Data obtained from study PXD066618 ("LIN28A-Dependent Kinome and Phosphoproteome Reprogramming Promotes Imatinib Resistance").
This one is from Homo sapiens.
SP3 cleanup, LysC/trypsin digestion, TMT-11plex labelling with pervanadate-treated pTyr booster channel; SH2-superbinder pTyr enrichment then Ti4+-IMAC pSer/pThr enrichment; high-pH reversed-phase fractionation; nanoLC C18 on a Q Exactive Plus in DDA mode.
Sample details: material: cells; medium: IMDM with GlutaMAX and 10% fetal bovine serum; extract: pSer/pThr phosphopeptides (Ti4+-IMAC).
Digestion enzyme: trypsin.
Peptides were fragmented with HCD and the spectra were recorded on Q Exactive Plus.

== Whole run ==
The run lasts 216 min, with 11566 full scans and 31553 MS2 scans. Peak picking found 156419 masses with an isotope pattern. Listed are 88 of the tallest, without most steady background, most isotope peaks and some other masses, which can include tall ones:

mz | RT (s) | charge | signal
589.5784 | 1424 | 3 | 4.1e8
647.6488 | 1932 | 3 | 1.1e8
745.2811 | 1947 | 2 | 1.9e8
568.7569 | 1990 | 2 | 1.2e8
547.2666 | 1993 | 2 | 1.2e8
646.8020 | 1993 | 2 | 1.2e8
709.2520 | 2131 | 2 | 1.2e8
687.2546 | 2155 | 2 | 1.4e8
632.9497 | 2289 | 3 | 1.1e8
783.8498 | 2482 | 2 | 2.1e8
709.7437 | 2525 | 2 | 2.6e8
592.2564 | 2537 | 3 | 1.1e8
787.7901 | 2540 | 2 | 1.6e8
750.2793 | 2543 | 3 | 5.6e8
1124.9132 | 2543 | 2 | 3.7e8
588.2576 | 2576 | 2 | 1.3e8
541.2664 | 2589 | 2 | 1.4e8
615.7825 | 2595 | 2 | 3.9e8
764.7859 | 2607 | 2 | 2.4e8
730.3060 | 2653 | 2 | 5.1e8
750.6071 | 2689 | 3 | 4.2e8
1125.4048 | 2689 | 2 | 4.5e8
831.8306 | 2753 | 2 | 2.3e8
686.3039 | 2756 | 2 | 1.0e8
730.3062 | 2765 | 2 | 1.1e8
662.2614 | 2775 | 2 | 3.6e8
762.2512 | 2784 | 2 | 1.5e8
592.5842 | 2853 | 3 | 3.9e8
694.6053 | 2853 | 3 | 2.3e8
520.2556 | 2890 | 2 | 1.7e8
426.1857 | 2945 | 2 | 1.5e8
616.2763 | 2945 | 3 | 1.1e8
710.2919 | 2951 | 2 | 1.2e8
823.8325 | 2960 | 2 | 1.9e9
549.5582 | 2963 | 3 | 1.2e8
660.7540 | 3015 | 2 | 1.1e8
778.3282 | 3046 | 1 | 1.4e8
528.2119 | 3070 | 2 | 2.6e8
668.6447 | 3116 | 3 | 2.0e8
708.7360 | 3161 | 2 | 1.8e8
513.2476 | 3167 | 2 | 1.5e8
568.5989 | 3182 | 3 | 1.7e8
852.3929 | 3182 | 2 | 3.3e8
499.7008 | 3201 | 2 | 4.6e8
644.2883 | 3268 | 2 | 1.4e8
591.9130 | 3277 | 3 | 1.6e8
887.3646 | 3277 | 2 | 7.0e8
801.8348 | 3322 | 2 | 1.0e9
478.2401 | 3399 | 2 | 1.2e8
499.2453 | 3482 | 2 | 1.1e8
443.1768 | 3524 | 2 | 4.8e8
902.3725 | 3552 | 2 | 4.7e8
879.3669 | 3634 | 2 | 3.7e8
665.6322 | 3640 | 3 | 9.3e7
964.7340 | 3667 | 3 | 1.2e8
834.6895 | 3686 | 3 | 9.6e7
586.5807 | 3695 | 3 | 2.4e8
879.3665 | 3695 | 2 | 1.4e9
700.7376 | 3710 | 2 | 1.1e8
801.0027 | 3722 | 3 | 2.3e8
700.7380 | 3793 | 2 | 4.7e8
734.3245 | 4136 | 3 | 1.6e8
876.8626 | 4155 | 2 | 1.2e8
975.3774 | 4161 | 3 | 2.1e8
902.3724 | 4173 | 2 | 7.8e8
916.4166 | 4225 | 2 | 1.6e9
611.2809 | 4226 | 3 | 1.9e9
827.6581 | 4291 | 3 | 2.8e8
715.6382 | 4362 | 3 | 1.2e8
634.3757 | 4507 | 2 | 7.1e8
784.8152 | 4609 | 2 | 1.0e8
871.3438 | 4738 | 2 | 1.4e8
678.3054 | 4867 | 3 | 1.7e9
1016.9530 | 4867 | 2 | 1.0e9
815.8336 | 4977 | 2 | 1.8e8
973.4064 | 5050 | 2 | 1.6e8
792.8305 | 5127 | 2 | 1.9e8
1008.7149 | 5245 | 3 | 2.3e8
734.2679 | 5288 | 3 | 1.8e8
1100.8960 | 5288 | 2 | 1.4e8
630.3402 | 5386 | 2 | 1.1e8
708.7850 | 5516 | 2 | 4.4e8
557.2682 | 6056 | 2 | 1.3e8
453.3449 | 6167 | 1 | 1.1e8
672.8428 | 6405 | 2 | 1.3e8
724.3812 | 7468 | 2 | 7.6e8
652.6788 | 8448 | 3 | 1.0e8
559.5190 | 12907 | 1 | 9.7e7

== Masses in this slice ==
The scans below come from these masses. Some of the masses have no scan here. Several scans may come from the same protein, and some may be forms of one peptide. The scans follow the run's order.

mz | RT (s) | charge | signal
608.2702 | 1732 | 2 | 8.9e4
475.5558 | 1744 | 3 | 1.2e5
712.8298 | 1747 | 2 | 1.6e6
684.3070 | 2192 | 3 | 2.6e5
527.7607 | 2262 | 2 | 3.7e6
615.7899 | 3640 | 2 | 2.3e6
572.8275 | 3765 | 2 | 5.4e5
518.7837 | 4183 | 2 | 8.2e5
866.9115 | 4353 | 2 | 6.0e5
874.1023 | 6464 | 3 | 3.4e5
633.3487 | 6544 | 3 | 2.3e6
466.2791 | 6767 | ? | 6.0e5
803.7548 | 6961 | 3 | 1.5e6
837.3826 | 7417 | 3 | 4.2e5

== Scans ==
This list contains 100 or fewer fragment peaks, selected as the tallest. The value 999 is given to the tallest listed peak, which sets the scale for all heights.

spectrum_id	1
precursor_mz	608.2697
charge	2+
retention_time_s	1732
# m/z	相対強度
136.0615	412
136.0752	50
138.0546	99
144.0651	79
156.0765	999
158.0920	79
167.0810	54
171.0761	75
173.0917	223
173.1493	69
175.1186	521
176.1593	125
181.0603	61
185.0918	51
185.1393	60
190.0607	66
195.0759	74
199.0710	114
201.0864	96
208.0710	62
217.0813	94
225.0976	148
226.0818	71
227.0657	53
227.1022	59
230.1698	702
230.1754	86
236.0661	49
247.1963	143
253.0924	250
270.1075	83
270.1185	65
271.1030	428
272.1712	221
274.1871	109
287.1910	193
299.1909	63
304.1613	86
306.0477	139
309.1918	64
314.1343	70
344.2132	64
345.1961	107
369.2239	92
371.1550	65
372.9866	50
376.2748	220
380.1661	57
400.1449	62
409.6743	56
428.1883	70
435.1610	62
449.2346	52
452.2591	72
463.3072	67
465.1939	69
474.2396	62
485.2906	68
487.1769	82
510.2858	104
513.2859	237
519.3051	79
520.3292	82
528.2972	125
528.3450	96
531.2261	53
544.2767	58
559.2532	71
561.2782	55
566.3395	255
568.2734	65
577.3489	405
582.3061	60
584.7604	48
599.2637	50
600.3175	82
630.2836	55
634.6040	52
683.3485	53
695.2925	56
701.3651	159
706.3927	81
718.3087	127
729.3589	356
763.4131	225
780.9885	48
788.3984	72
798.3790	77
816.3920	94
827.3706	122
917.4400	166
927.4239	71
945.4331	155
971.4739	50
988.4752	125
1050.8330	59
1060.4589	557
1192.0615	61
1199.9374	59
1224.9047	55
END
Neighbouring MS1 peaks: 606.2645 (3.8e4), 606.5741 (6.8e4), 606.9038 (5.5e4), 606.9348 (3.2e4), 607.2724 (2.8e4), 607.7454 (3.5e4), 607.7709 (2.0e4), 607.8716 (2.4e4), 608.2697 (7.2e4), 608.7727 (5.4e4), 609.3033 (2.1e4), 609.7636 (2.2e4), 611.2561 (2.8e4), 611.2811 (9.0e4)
Suggested sequence: [TMT6plex]-GPESESEDH
Match confidence: 0.99
Other possibilities: none
Fragment ions: 156.0765 y(1), 271.1030 y(2), 400.1449 y(3), 487.1769 y(4), 287.1910 b(1), 513.2859 b(3), 600.3175 b(4), 729.3589 b(5), 816.3920 b(6), 945.4331 b(7), 1060.4589 b(8), 253.0924 y(2)-H2O, 582.3061 b(4)-H2O, 798.3790 b(6)-H2O, 927.4239 b(7)-H2O, 485.2906 a(3), 701.3651 a(5), 788.3984 a(6), 917.4400 a(7), 599.2637 precursor-H2O^2, 314.1343 internal PES, 230.1698 whole tag

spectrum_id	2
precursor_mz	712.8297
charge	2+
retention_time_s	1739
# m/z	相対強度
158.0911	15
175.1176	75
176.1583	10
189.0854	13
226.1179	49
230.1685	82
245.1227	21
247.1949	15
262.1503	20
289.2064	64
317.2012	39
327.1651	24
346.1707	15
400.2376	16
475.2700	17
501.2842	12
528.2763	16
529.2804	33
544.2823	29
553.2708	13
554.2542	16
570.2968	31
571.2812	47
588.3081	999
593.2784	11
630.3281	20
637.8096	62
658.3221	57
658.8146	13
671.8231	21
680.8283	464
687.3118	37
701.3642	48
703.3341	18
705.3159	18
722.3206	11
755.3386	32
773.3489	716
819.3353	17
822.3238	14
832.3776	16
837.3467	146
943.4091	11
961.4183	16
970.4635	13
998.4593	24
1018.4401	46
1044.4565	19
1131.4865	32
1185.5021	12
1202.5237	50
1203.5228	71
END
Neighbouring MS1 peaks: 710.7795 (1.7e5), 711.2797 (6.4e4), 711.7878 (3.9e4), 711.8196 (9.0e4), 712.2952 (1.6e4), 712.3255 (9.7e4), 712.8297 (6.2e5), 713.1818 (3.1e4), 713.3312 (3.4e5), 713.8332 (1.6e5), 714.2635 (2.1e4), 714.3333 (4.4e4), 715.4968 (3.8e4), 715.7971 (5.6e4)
Suggested sequence: [TMT6plex]-SM[Oxidation]EEDPQTSR
Match confidence: 0.99
Other possibilities: none
Fragment ions: 175.1176 y(1), 262.1503 y(2), 588.3081 y(5), 703.3341 y(6), 832.3776 y(7), 961.4183 y(8), 317.2012 b(1), 593.2784 b(3), 722.3206 b(4), 837.3467 b(5), 158.0911 y(1)-NH3, 245.1227 y(2)-NH3, 346.1707 y(3)-NH3, 570.2968 y(5)-H2O, 571.2812 y(5)-NH3, 943.4091 y(8)-H2O, 400.2376 b(2)-CH4SO, 529.2804 b(3)-CH4SO, 658.3221 b(4)-CH4SO, 773.3489 b(5)-CH4SO, 819.3353 b(5)-H2O, 998.4593 b(7)-CH4SO, 1044.4565 b(7)-H2O, 289.2064 a(1), 680.8283 precursor-CH4SO^2, 189.0854 internal TS, 226.1179 internal PQ, 327.1651 internal PQT, 230.1685 whole tag

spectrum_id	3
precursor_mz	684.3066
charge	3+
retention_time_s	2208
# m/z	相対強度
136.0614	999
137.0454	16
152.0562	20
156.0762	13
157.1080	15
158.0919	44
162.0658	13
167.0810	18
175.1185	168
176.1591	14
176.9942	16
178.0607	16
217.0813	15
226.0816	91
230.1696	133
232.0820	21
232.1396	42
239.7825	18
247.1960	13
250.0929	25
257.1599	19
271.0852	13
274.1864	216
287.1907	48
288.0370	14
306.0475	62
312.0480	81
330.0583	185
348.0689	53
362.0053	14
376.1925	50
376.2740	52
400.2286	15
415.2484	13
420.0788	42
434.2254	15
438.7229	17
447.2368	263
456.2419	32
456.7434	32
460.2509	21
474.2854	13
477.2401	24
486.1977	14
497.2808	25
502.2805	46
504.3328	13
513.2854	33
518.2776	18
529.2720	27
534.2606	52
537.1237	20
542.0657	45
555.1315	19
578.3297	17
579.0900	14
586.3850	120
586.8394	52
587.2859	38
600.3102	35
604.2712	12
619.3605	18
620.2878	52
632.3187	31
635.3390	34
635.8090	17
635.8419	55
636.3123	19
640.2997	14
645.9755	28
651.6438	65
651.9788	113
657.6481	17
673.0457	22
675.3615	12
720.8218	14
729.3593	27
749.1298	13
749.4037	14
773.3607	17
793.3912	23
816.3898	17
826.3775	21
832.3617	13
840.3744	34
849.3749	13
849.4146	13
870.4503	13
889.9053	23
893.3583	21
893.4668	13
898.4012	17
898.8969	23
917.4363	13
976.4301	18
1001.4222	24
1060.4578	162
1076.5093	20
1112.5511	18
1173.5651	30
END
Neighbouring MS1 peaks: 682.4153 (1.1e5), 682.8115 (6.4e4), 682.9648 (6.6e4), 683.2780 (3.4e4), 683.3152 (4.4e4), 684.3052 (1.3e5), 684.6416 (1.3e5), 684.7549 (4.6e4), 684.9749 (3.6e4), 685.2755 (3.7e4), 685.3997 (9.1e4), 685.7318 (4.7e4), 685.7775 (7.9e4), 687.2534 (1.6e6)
Relative to scan 1, this peptide measures about 835.37 Da heavier. The peaks in common include scan 1's b(1), b(3), b(5), b(6) and b(8).
Suggested sequence: [TMT6plex]-GPESESEDHRAS[Phospho]GEVR
Match confidence: 0.99
Other possibilities: none
Fragment ions: 175.1185 y(1), 274.1864 y(2), 460.2509 y(4), 287.1907 b(1), 513.2854 b(3), 729.3593 b(5), 816.3898 b(6), 1060.4578 b(8), 157.1080 y(1)-H2O, 158.0919 y(1)-NH3, 257.1599 y(2)-NH3, 529.2720 y(5)-H3PO4, 893.4668 y(8)-H3PO4, 447.2368 y(8)-H3PO4^2, 720.8218 y(13)-H3PO4^2, 840.3744 b(14)-H3PO4^2, 889.9053 b(15)-H3PO4^2, 651.6438 precursor-H3PO4^3, 230.1696 whole tag, 651.9788 precursor-H3PO4^3 M+1

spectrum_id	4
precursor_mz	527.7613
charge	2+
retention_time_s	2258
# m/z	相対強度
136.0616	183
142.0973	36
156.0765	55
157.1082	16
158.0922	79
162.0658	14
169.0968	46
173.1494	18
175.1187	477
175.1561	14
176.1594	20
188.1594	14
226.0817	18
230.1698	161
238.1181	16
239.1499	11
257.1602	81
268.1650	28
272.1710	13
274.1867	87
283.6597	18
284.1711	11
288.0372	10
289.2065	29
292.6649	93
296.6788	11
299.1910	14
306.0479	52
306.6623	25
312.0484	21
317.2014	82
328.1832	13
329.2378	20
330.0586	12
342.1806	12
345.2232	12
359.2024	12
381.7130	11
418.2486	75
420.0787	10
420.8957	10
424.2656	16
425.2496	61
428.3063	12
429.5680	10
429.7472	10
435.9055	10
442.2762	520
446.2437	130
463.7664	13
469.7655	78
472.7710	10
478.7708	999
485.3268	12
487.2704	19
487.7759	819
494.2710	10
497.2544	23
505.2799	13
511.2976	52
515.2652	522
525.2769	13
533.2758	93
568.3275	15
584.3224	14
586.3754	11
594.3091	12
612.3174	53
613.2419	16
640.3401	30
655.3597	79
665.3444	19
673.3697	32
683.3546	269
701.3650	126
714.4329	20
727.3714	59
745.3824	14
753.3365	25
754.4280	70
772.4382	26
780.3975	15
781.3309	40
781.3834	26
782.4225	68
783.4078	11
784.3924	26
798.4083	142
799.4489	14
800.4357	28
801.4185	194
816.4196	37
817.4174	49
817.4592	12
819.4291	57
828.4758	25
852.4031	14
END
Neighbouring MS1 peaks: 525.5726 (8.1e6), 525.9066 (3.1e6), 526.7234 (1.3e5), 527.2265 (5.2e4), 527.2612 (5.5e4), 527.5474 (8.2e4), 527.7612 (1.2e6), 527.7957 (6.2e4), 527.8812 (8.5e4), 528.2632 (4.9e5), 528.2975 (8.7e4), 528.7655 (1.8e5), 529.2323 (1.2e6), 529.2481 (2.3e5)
Suggested sequence: [TMT6plex]-SES[Phospho]PAVR
Match confidence: 0.99
Other possibilities: none
Fragment ions: 175.1187 y(1), 274.1867 y(2), 345.2232 y(3), 442.2762 y(4), 317.2014 b(1), 446.2437 b(2), 613.2419 b(3), 781.3309 b(5), 157.1082 y(1)-H2O, 158.0922 y(1)-NH3, 257.1602 y(2)-NH3, 424.2656 y(4)-H2O, 425.2496 y(4)-NH3, 511.2976 y(5)-H3PO4, 640.3401 y(6)-H3PO4, 515.2652 b(3)-H3PO4, 612.3174 b(4)-H3PO4, 683.3546 b(5)-H3PO4, 782.4225 b(6)-H3PO4, 289.2065 a(1), 418.2486 a(2), 753.3365 a(5), 478.7708 precursor-H3PO4^2, 169.0968 internal PA, 268.1650 internal PAV, 230.1698 whole tag

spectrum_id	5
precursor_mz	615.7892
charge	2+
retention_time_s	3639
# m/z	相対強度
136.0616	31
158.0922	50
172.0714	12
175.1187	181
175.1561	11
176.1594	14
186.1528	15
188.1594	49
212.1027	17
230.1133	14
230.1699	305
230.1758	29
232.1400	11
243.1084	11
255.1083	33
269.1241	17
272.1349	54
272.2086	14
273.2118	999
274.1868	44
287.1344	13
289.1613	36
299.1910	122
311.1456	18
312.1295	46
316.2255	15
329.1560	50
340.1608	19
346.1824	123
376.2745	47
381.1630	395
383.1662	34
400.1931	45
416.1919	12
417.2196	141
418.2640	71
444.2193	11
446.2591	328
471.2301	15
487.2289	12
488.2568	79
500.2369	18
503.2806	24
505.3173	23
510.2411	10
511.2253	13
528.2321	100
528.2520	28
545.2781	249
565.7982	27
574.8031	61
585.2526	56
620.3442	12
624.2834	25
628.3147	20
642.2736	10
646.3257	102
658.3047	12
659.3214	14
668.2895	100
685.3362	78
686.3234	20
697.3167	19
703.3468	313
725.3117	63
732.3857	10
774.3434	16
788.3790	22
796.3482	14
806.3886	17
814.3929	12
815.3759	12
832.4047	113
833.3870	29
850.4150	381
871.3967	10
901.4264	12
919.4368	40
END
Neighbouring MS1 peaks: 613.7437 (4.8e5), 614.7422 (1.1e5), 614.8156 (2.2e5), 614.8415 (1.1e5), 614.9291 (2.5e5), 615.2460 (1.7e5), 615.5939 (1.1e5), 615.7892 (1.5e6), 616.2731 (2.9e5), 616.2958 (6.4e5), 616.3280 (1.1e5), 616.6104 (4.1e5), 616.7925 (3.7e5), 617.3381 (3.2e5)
Suggested sequence: [TMT6plex]-C[Trioxidation]FGTGAAGNR
Match confidence: 0.90
Other possibilities: none
Fragment ions: 175.1187 y(1), 289.1613 y(2), 346.1824 y(3), 417.2196 y(4), 488.2568 y(5), 545.2781 y(6), 646.3257 y(7), 703.3468 y(8), 850.4150 y(9), 381.1630 b(1), 528.2321 b(2), 585.2526 b(3), 158.0922 y(1)-NH3, 272.1349 y(2)-NH3, 329.1560 y(3)-NH3, 400.1931 y(4)-NH3, 471.2301 y(5)-NH3, 528.2520 y(6)-NH3, 628.3147 y(7)-H2O, 685.3362 y(8)-H2O, 686.3234 y(8)-NH3, 832.4047 y(9)-H2O, 833.3870 y(9)-NH3, 668.2895 b(4)-H2O, 725.3117 b(5)-H2O, 796.3482 b(6)-H2O, 500.2369 a(2), 172.0714 internal GN, 212.1027 internal TGA-H2O, 230.1133 internal TGA, 243.1084 internal AGN, 287.1344 internal GTGA, 230.1699 whole tag

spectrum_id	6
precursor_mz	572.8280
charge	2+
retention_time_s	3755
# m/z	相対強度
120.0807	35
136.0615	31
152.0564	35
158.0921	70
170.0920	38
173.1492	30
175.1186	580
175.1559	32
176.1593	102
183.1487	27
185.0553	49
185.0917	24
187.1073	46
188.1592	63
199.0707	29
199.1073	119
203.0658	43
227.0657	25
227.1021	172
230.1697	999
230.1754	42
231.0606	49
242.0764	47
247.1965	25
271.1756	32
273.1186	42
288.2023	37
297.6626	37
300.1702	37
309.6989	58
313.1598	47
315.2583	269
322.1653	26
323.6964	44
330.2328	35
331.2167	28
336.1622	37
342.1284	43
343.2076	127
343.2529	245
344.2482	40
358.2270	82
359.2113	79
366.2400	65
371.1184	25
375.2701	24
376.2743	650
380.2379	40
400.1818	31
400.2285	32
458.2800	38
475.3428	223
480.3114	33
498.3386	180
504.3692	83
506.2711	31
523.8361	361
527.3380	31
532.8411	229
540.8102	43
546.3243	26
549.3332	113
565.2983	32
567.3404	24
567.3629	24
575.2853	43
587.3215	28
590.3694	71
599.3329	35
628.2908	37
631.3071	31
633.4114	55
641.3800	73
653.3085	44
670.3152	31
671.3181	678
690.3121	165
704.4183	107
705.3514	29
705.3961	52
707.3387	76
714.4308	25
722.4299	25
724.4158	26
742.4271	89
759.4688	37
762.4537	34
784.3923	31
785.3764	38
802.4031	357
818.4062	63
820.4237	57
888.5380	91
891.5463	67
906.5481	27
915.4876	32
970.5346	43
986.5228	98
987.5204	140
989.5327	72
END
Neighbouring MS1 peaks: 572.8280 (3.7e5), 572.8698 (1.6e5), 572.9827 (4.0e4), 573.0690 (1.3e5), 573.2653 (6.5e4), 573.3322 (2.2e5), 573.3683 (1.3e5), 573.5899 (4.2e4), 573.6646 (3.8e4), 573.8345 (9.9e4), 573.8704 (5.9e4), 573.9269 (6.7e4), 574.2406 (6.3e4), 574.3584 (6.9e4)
Suggested sequence: [TMT6plex]-LPSNTLDR
Match confidence: 0.85
Other possibilities: none
Fragment ions: 175.1186 y(1), 705.3514 y(6), 802.4031 y(7), 343.2529 b(1), 527.3380 b(3), 641.3800 b(4), 742.4271 b(5), 970.5346 b(7), 158.0921 y(1)-NH3, 273.1186 y(2)-NH3, 784.3923 y(7)-H2O, 785.3764 y(7)-NH3, 724.4158 b(5)-H2O, 315.2583 a(1), 714.4308 a(5), 400.1818 internal PSNT, 628.2908 internal PSNTLD, 230.1697 whole tag

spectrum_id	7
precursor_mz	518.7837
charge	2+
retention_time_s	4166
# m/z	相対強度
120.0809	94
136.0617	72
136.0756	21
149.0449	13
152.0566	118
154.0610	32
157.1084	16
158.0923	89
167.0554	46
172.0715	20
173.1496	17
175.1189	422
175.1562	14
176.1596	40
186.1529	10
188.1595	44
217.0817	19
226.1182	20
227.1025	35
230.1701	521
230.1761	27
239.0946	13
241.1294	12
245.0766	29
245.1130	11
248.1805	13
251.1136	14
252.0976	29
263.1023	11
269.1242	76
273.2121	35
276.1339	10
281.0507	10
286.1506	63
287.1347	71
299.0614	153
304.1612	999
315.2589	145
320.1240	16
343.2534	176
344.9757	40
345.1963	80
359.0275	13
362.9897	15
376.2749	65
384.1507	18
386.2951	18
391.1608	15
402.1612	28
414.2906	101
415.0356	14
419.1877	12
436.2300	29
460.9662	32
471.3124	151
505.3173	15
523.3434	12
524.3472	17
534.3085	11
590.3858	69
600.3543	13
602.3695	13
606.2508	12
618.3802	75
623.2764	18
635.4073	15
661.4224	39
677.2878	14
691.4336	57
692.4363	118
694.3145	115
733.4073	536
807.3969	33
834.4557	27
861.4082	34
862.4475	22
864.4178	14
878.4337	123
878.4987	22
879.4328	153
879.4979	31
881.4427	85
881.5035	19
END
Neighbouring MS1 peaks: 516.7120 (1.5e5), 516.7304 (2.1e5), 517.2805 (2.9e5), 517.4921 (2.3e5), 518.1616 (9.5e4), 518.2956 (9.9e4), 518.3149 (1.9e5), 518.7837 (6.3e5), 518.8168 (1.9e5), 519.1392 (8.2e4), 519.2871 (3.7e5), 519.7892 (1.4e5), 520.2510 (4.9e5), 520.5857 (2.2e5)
Suggested sequence: [TMT6plex]-IAGFDER
Match confidence: 0.99
Other possibilities: none
Fragment ions: 175.1189 y(1), 304.1612 y(2), 419.1877 y(3), 623.2764 y(5), 694.3145 y(6), 343.2534 b(1), 414.2906 b(2), 471.3124 b(3), 618.3802 b(4), 733.4073 b(5), 862.4475 b(6), 157.1084 y(1)-H2O, 158.0923 y(1)-NH3, 286.1506 y(2)-H2O, 287.1347 y(2)-NH3, 402.1612 y(3)-NH3, 606.2508 y(5)-NH3, 677.2878 y(6)-NH3, 315.2589 a(1), 386.2951 a(2), 590.3858 a(4), 834.4557 a(6), 217.0817 internal DE-CO, 245.0766 internal DE, 263.1023 internal FD, 276.1339 internal AGF, 320.1240 internal GFD, 391.1608 internal AGFD, 120.0809 immonium F, 230.1701 whole tag

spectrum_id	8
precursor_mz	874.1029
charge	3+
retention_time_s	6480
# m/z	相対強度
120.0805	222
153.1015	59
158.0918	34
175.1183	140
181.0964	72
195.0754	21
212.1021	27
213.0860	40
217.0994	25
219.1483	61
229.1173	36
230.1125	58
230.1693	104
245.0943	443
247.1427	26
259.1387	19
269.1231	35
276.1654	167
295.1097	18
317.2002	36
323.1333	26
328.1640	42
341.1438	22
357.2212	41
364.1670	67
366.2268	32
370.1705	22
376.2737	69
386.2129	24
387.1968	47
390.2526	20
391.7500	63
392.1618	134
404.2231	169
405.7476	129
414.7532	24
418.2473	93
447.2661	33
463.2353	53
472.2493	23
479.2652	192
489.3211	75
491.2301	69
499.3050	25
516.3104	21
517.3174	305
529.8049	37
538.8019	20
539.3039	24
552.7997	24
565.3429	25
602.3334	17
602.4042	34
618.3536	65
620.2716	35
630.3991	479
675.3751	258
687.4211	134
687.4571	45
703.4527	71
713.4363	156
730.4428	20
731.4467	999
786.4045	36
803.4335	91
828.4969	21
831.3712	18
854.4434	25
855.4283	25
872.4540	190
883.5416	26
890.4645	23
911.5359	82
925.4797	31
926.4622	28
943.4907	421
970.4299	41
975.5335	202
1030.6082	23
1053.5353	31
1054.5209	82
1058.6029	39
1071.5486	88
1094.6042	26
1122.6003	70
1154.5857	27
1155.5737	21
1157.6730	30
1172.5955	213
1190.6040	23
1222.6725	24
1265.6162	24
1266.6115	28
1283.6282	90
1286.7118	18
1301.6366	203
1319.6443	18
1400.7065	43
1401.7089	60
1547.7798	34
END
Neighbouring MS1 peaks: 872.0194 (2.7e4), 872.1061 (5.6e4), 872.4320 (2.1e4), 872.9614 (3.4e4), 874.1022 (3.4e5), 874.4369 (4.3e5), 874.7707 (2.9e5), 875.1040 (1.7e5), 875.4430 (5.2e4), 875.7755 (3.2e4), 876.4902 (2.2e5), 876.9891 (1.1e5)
Suggested sequence: [TMT6plex]-STVLTPM[Oxidation]FVETQAS[Phospho]QGTLQTR
Match confidence: 0.99
Other possibilities: none
Fragment ions: 175.1183 y(1), 276.1654 y(2), 404.2231 y(3), 618.3536 y(5), 675.3751 y(6), 803.4335 y(7), 970.4299 y(8), 317.2002 b(1), 418.2473 b(2), 517.3174 b(3), 630.3991 b(4), 731.4467 b(5), 828.4969 b(6), 975.5335 b(7), 1122.6003 b(8), 158.0918 y(1)-NH3, 259.1387 y(2)-NH3, 386.2129 y(3)-H2O, 387.1968 y(3)-NH3, 786.4045 y(7)-NH3, 872.4540 y(8)-H3PO4, 943.4907 y(9)-H3PO4, 472.2493 y(9)-H3PO4^2, 1071.5486 y(10)-H3PO4, 1172.5955 y(11)-H3PO4, 1301.6366 y(12)-H3PO4, 1400.7065 y(13)-H3PO4, 1547.7798 y(14)-H3PO4, 499.3050 b(3)-H2O, 713.4363 b(5)-H2O, 911.5359 b(7)-CH4SO, 1058.6029 b(8)-CH4SO, 1157.6730 b(9)-CH4SO, 1286.7118 b(10)-CH4SO, 390.2526 a(2), 489.3211 a(3), 602.4042 a(4), 703.4527 a(5), 1094.6042 a(8), 212.1021 internal TQ-H2O, 217.0994 internal PM[Oxidation]-CO, 219.1483 internal FV-CO, 229.1173 internal VE, 230.1125 internal TQ, 245.0943 internal PM[Oxidation], 247.1427 internal FV, 295.1097 internal M[Oxidation]F, 392.1618 internal PM[Oxidation]F, 491.2301 internal PM[Oxidation]FV, 620.2716 internal PM[Oxidation]FVE, 120.0805 immonium F, 230.1693 whole tag, 1401.7089 y(13)-H3PO4 M+1

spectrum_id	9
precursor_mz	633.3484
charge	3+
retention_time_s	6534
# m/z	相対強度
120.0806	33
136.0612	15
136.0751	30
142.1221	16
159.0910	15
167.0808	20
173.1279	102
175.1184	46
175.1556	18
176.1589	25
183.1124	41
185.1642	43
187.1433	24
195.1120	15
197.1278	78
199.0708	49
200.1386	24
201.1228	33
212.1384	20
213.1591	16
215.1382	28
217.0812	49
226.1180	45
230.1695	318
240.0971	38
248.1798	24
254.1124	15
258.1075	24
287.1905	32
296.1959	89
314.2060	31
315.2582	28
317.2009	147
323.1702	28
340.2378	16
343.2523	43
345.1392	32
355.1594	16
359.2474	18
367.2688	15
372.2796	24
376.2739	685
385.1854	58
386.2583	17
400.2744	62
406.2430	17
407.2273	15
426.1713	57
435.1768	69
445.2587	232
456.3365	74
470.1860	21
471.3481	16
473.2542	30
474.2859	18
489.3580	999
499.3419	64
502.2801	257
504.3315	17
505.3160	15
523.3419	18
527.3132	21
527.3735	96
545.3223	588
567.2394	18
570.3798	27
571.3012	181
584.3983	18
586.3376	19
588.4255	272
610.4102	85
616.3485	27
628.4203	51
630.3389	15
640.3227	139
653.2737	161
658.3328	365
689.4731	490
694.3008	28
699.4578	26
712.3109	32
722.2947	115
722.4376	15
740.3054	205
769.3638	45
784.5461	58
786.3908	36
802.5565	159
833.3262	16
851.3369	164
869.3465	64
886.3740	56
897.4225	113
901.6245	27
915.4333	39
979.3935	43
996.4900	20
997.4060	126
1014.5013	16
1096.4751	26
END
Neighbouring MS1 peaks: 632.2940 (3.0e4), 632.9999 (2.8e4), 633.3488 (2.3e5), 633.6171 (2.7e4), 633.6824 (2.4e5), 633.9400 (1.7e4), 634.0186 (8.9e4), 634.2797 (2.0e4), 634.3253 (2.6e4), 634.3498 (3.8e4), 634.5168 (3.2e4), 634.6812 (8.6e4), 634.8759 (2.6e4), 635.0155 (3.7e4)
Suggested sequence: [TMT6plex]-SQGC[Trioxidation]SEQVLTVLK[TMT6plex]
Match confidence: 0.90
Other possibilities: none
Fragment ions: 376.2739 y(1), 489.3580 y(2), 588.4255 y(3), 689.4731 y(4), 802.5565 y(5), 901.6245 y(6), 317.2009 b(1), 445.2587 b(2), 502.2801 b(3), 653.2737 b(4), 740.3054 b(5), 869.3465 b(6), 997.4060 b(7), 1096.4751 b(8), 359.2474 y(1)-NH3, 471.3481 y(2)-H2O, 784.5461 y(5)-H2O, 722.2947 b(5)-H2O, 851.3369 b(6)-H2O, 979.3935 b(7)-H2O, 474.2859 a(3), 712.3109 a(5), 173.1279 internal TV-CO, 183.1124 internal TV-H2O, 185.1642 internal VL-CO, 187.1433 internal LT-CO, 197.1278 internal LT-H2O, 199.0708 internal SE-H2O, 201.1228 internal TV, 213.1591 internal VL, 215.1382 internal LT, 217.0812 internal SE, 240.0971 internal EQ-H2O, 258.1075 internal EQ, 296.1959 internal VLT-H2O, 314.2060 internal VLT, 345.1392 internal SEQ, 230.1695 whole tag

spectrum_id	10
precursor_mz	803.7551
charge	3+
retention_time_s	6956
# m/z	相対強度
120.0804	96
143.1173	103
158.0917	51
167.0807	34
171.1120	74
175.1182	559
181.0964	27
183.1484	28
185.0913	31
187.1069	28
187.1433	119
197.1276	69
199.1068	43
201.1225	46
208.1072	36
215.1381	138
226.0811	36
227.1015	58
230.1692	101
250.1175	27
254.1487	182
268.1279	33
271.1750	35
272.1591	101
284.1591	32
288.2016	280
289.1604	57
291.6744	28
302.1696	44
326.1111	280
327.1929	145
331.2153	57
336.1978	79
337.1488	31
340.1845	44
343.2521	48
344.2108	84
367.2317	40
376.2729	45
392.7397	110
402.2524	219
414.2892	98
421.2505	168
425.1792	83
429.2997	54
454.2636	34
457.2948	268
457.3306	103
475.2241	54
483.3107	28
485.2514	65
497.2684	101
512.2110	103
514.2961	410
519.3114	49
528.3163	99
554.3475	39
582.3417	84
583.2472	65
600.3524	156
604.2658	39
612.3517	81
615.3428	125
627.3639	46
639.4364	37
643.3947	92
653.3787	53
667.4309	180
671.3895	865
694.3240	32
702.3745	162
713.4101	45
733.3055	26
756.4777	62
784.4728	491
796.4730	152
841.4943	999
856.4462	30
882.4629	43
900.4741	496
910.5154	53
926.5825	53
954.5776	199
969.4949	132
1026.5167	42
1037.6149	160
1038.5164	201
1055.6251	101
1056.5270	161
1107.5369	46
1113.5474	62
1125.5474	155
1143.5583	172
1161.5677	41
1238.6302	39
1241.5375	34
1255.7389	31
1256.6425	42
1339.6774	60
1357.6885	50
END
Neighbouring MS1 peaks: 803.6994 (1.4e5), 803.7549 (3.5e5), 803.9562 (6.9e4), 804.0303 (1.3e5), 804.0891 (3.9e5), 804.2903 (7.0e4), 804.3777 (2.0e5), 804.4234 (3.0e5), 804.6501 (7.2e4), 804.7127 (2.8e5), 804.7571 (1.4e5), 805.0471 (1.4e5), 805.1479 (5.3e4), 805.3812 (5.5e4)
Suggested sequence: [TMT6plex]-TAPTALGITLSSS[Phospho]PTSTPELR
Match confidence: 0.98
Other possibilities: none
Fragment ions: 175.1182 y(1), 288.2016 y(2), 514.2961 y(4), 615.3428 y(5), 702.3745 y(6), 900.4741 y(8), 1241.5375 y(11), 331.2153 b(1), 402.2524 b(2), 600.3524 b(4), 671.3895 b(5), 784.4728 b(6), 841.4943 b(7), 954.5776 b(8), 1055.6251 b(9), 1255.7389 b(11), 158.0917 y(1)-NH3, 271.1750 y(2)-NH3, 497.2684 y(4)-NH3, 882.4629 y(8)-H2O, 969.4949 y(9)-H3PO4, 485.2514 y(9)-H3PO4^2, 1056.5270 y(10)-H3PO4, 1143.5583 y(11)-H3PO4, 1256.6425 y(12)-H3PO4, 1357.6885 y(13)-H3PO4, 582.3417 b(4)-H2O, 653.3787 b(5)-H2O, 1037.6149 b(9)-H2O, 643.3947 a(5), 756.4777 a(6), 926.5825 a(8), 143.1173 internal LG-CO, 171.1120 internal LG, 181.0964 internal PT-H2O, 187.1433 internal IT-CO, 197.1276 internal IT-H2O, 199.1068 internal PT, 201.1225 internal LS, 215.1381 internal IT, 227.1015 internal PE, 254.1487 internal GIT-H2O, 272.1591 internal GIT, 284.1591 internal TLS-H2O, 302.1696 internal TLS, 340.1845 internal PEL, 230.1692 whole tag

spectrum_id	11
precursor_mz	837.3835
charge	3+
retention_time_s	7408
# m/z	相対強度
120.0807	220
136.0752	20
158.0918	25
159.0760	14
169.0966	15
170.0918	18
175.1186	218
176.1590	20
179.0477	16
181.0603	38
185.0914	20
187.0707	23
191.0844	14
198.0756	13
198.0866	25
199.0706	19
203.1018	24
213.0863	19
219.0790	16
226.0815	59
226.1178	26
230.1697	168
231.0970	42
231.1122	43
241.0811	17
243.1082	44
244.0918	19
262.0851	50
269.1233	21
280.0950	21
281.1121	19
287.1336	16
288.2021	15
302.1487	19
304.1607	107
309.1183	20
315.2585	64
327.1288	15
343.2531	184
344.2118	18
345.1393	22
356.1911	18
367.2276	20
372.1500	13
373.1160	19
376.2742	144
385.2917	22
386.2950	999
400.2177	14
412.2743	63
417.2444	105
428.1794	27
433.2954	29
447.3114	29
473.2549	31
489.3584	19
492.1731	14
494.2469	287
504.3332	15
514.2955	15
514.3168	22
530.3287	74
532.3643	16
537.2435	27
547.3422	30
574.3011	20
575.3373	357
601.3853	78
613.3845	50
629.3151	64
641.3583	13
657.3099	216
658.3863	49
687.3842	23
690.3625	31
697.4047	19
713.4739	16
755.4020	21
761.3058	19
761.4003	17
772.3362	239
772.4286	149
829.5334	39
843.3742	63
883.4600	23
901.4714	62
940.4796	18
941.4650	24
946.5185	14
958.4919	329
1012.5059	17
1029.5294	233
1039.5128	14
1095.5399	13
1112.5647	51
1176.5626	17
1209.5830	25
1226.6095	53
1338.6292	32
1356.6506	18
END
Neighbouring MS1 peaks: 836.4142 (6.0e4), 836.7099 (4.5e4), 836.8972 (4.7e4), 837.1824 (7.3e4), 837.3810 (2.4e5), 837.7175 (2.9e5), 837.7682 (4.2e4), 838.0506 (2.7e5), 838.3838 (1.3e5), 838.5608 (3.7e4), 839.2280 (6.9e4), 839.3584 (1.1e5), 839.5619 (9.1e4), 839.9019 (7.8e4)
Suggested sequence: [TMT6plex]-LC[Trioxidation]YDAFTENM[Oxidation]AGENQLLER
Match confidence: 0.90
Other possibilities: none
Fragment ions: 175.1186 y(1), 304.1607 y(2), 417.2444 y(3), 530.3287 y(4), 658.3863 y(5), 772.4286 y(6), 901.4714 y(7), 958.4919 y(8), 1029.5294 y(9), 1176.5626 y(10), 343.2531 b(1), 494.2469 b(2), 657.3099 b(3), 772.3362 b(4), 843.3742 b(5), 158.0918 y(1)-NH3, 287.1336 y(2)-NH3, 400.2177 y(3)-NH3, 641.3583 y(5)-NH3, 755.4020 y(6)-NH3, 883.4600 y(7)-H2O, 940.4796 y(8)-H2O, 941.4650 y(8)-NH3, 1012.5059 y(9)-NH3, 1112.5647 y(10)-CH4SO, 1226.6095 y(11)-CH4SO, 315.2585 a(1), 629.3151 a(3), 159.0760 internal DA-CO, 187.0707 internal DA, 191.0844 internal M[Oxidation]A-CO, 203.1018 internal TE-CO, 213.0863 internal TE-H2O, 219.0790 internal M[Oxidation]A, 226.0815 internal EN-H2O, 231.0970 internal TE, 243.1082 internal NQ, 244.0918 internal EN, 262.0851 internal NM[Oxidation], 327.1288 internal TEN-H2O, 345.1393 internal TEN, 356.1911 internal NQL, 372.1500 internal ENQ, 492.1731 internal TENM[Oxidation], 120.0807 immonium F, 136.0752 immonium Y, 230.1697 whole tag

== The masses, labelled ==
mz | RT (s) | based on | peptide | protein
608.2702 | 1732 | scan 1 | [TMT6plex]-GPESESEDH | PRKDC
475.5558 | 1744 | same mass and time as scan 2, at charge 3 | [TMT6plex]-SM[Oxidation]EEDPQTSR | PRKDC
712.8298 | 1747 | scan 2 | [TMT6plex]-SM[Oxidation]EEDPQTSR | PRKDC
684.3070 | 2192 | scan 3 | [TMT6plex]-GPESESEDHRAS[Phospho]GEVR | PRKDC
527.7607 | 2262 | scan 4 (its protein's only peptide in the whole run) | [TMT6plex]-SES[Phospho]PAVR | DNMT3B (rests on one peptide)
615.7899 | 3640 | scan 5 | [TMT6plex]-C[Trioxidation]FGTGAAGNR | PRKDC
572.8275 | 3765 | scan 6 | [TMT6plex]-LPSNTLDR | PRKDC
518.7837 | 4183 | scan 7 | [TMT6plex]-IAGFDER | PRKDC
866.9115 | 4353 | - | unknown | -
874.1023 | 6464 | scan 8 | [TMT6plex]-STVLTPM[Oxidation]FVETQAS[Phospho]QGTLQTR | PRKDC
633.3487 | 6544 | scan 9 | [TMT6plex]-SQGC[Trioxidation]SEQVLTVLK[TMT6plex] | PRKDC
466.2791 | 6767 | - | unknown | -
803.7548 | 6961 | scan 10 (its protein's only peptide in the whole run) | [TMT6plex]-TAPTALGITLSSS[Phospho]PTSTPELR | MPDZ (rests on one peptide)
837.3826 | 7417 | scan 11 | [TMT6plex]-LC[Trioxidation]YDAFTENM[Oxidation]AGENQLLER | PRKDC

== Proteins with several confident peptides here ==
- Scans 1, 2, 3, 5, 6, 7, 8, 9 and 11: 9 peptides of DNA-dependent protein kinase catalytic subunit (PRKDC, P78527). These scans cover residues 237-246, 500-515, 1312-1321, 1918-1936, 2531-2538, 2599-2619, 3290-3302 and 3719-3725 of its 4128 residues.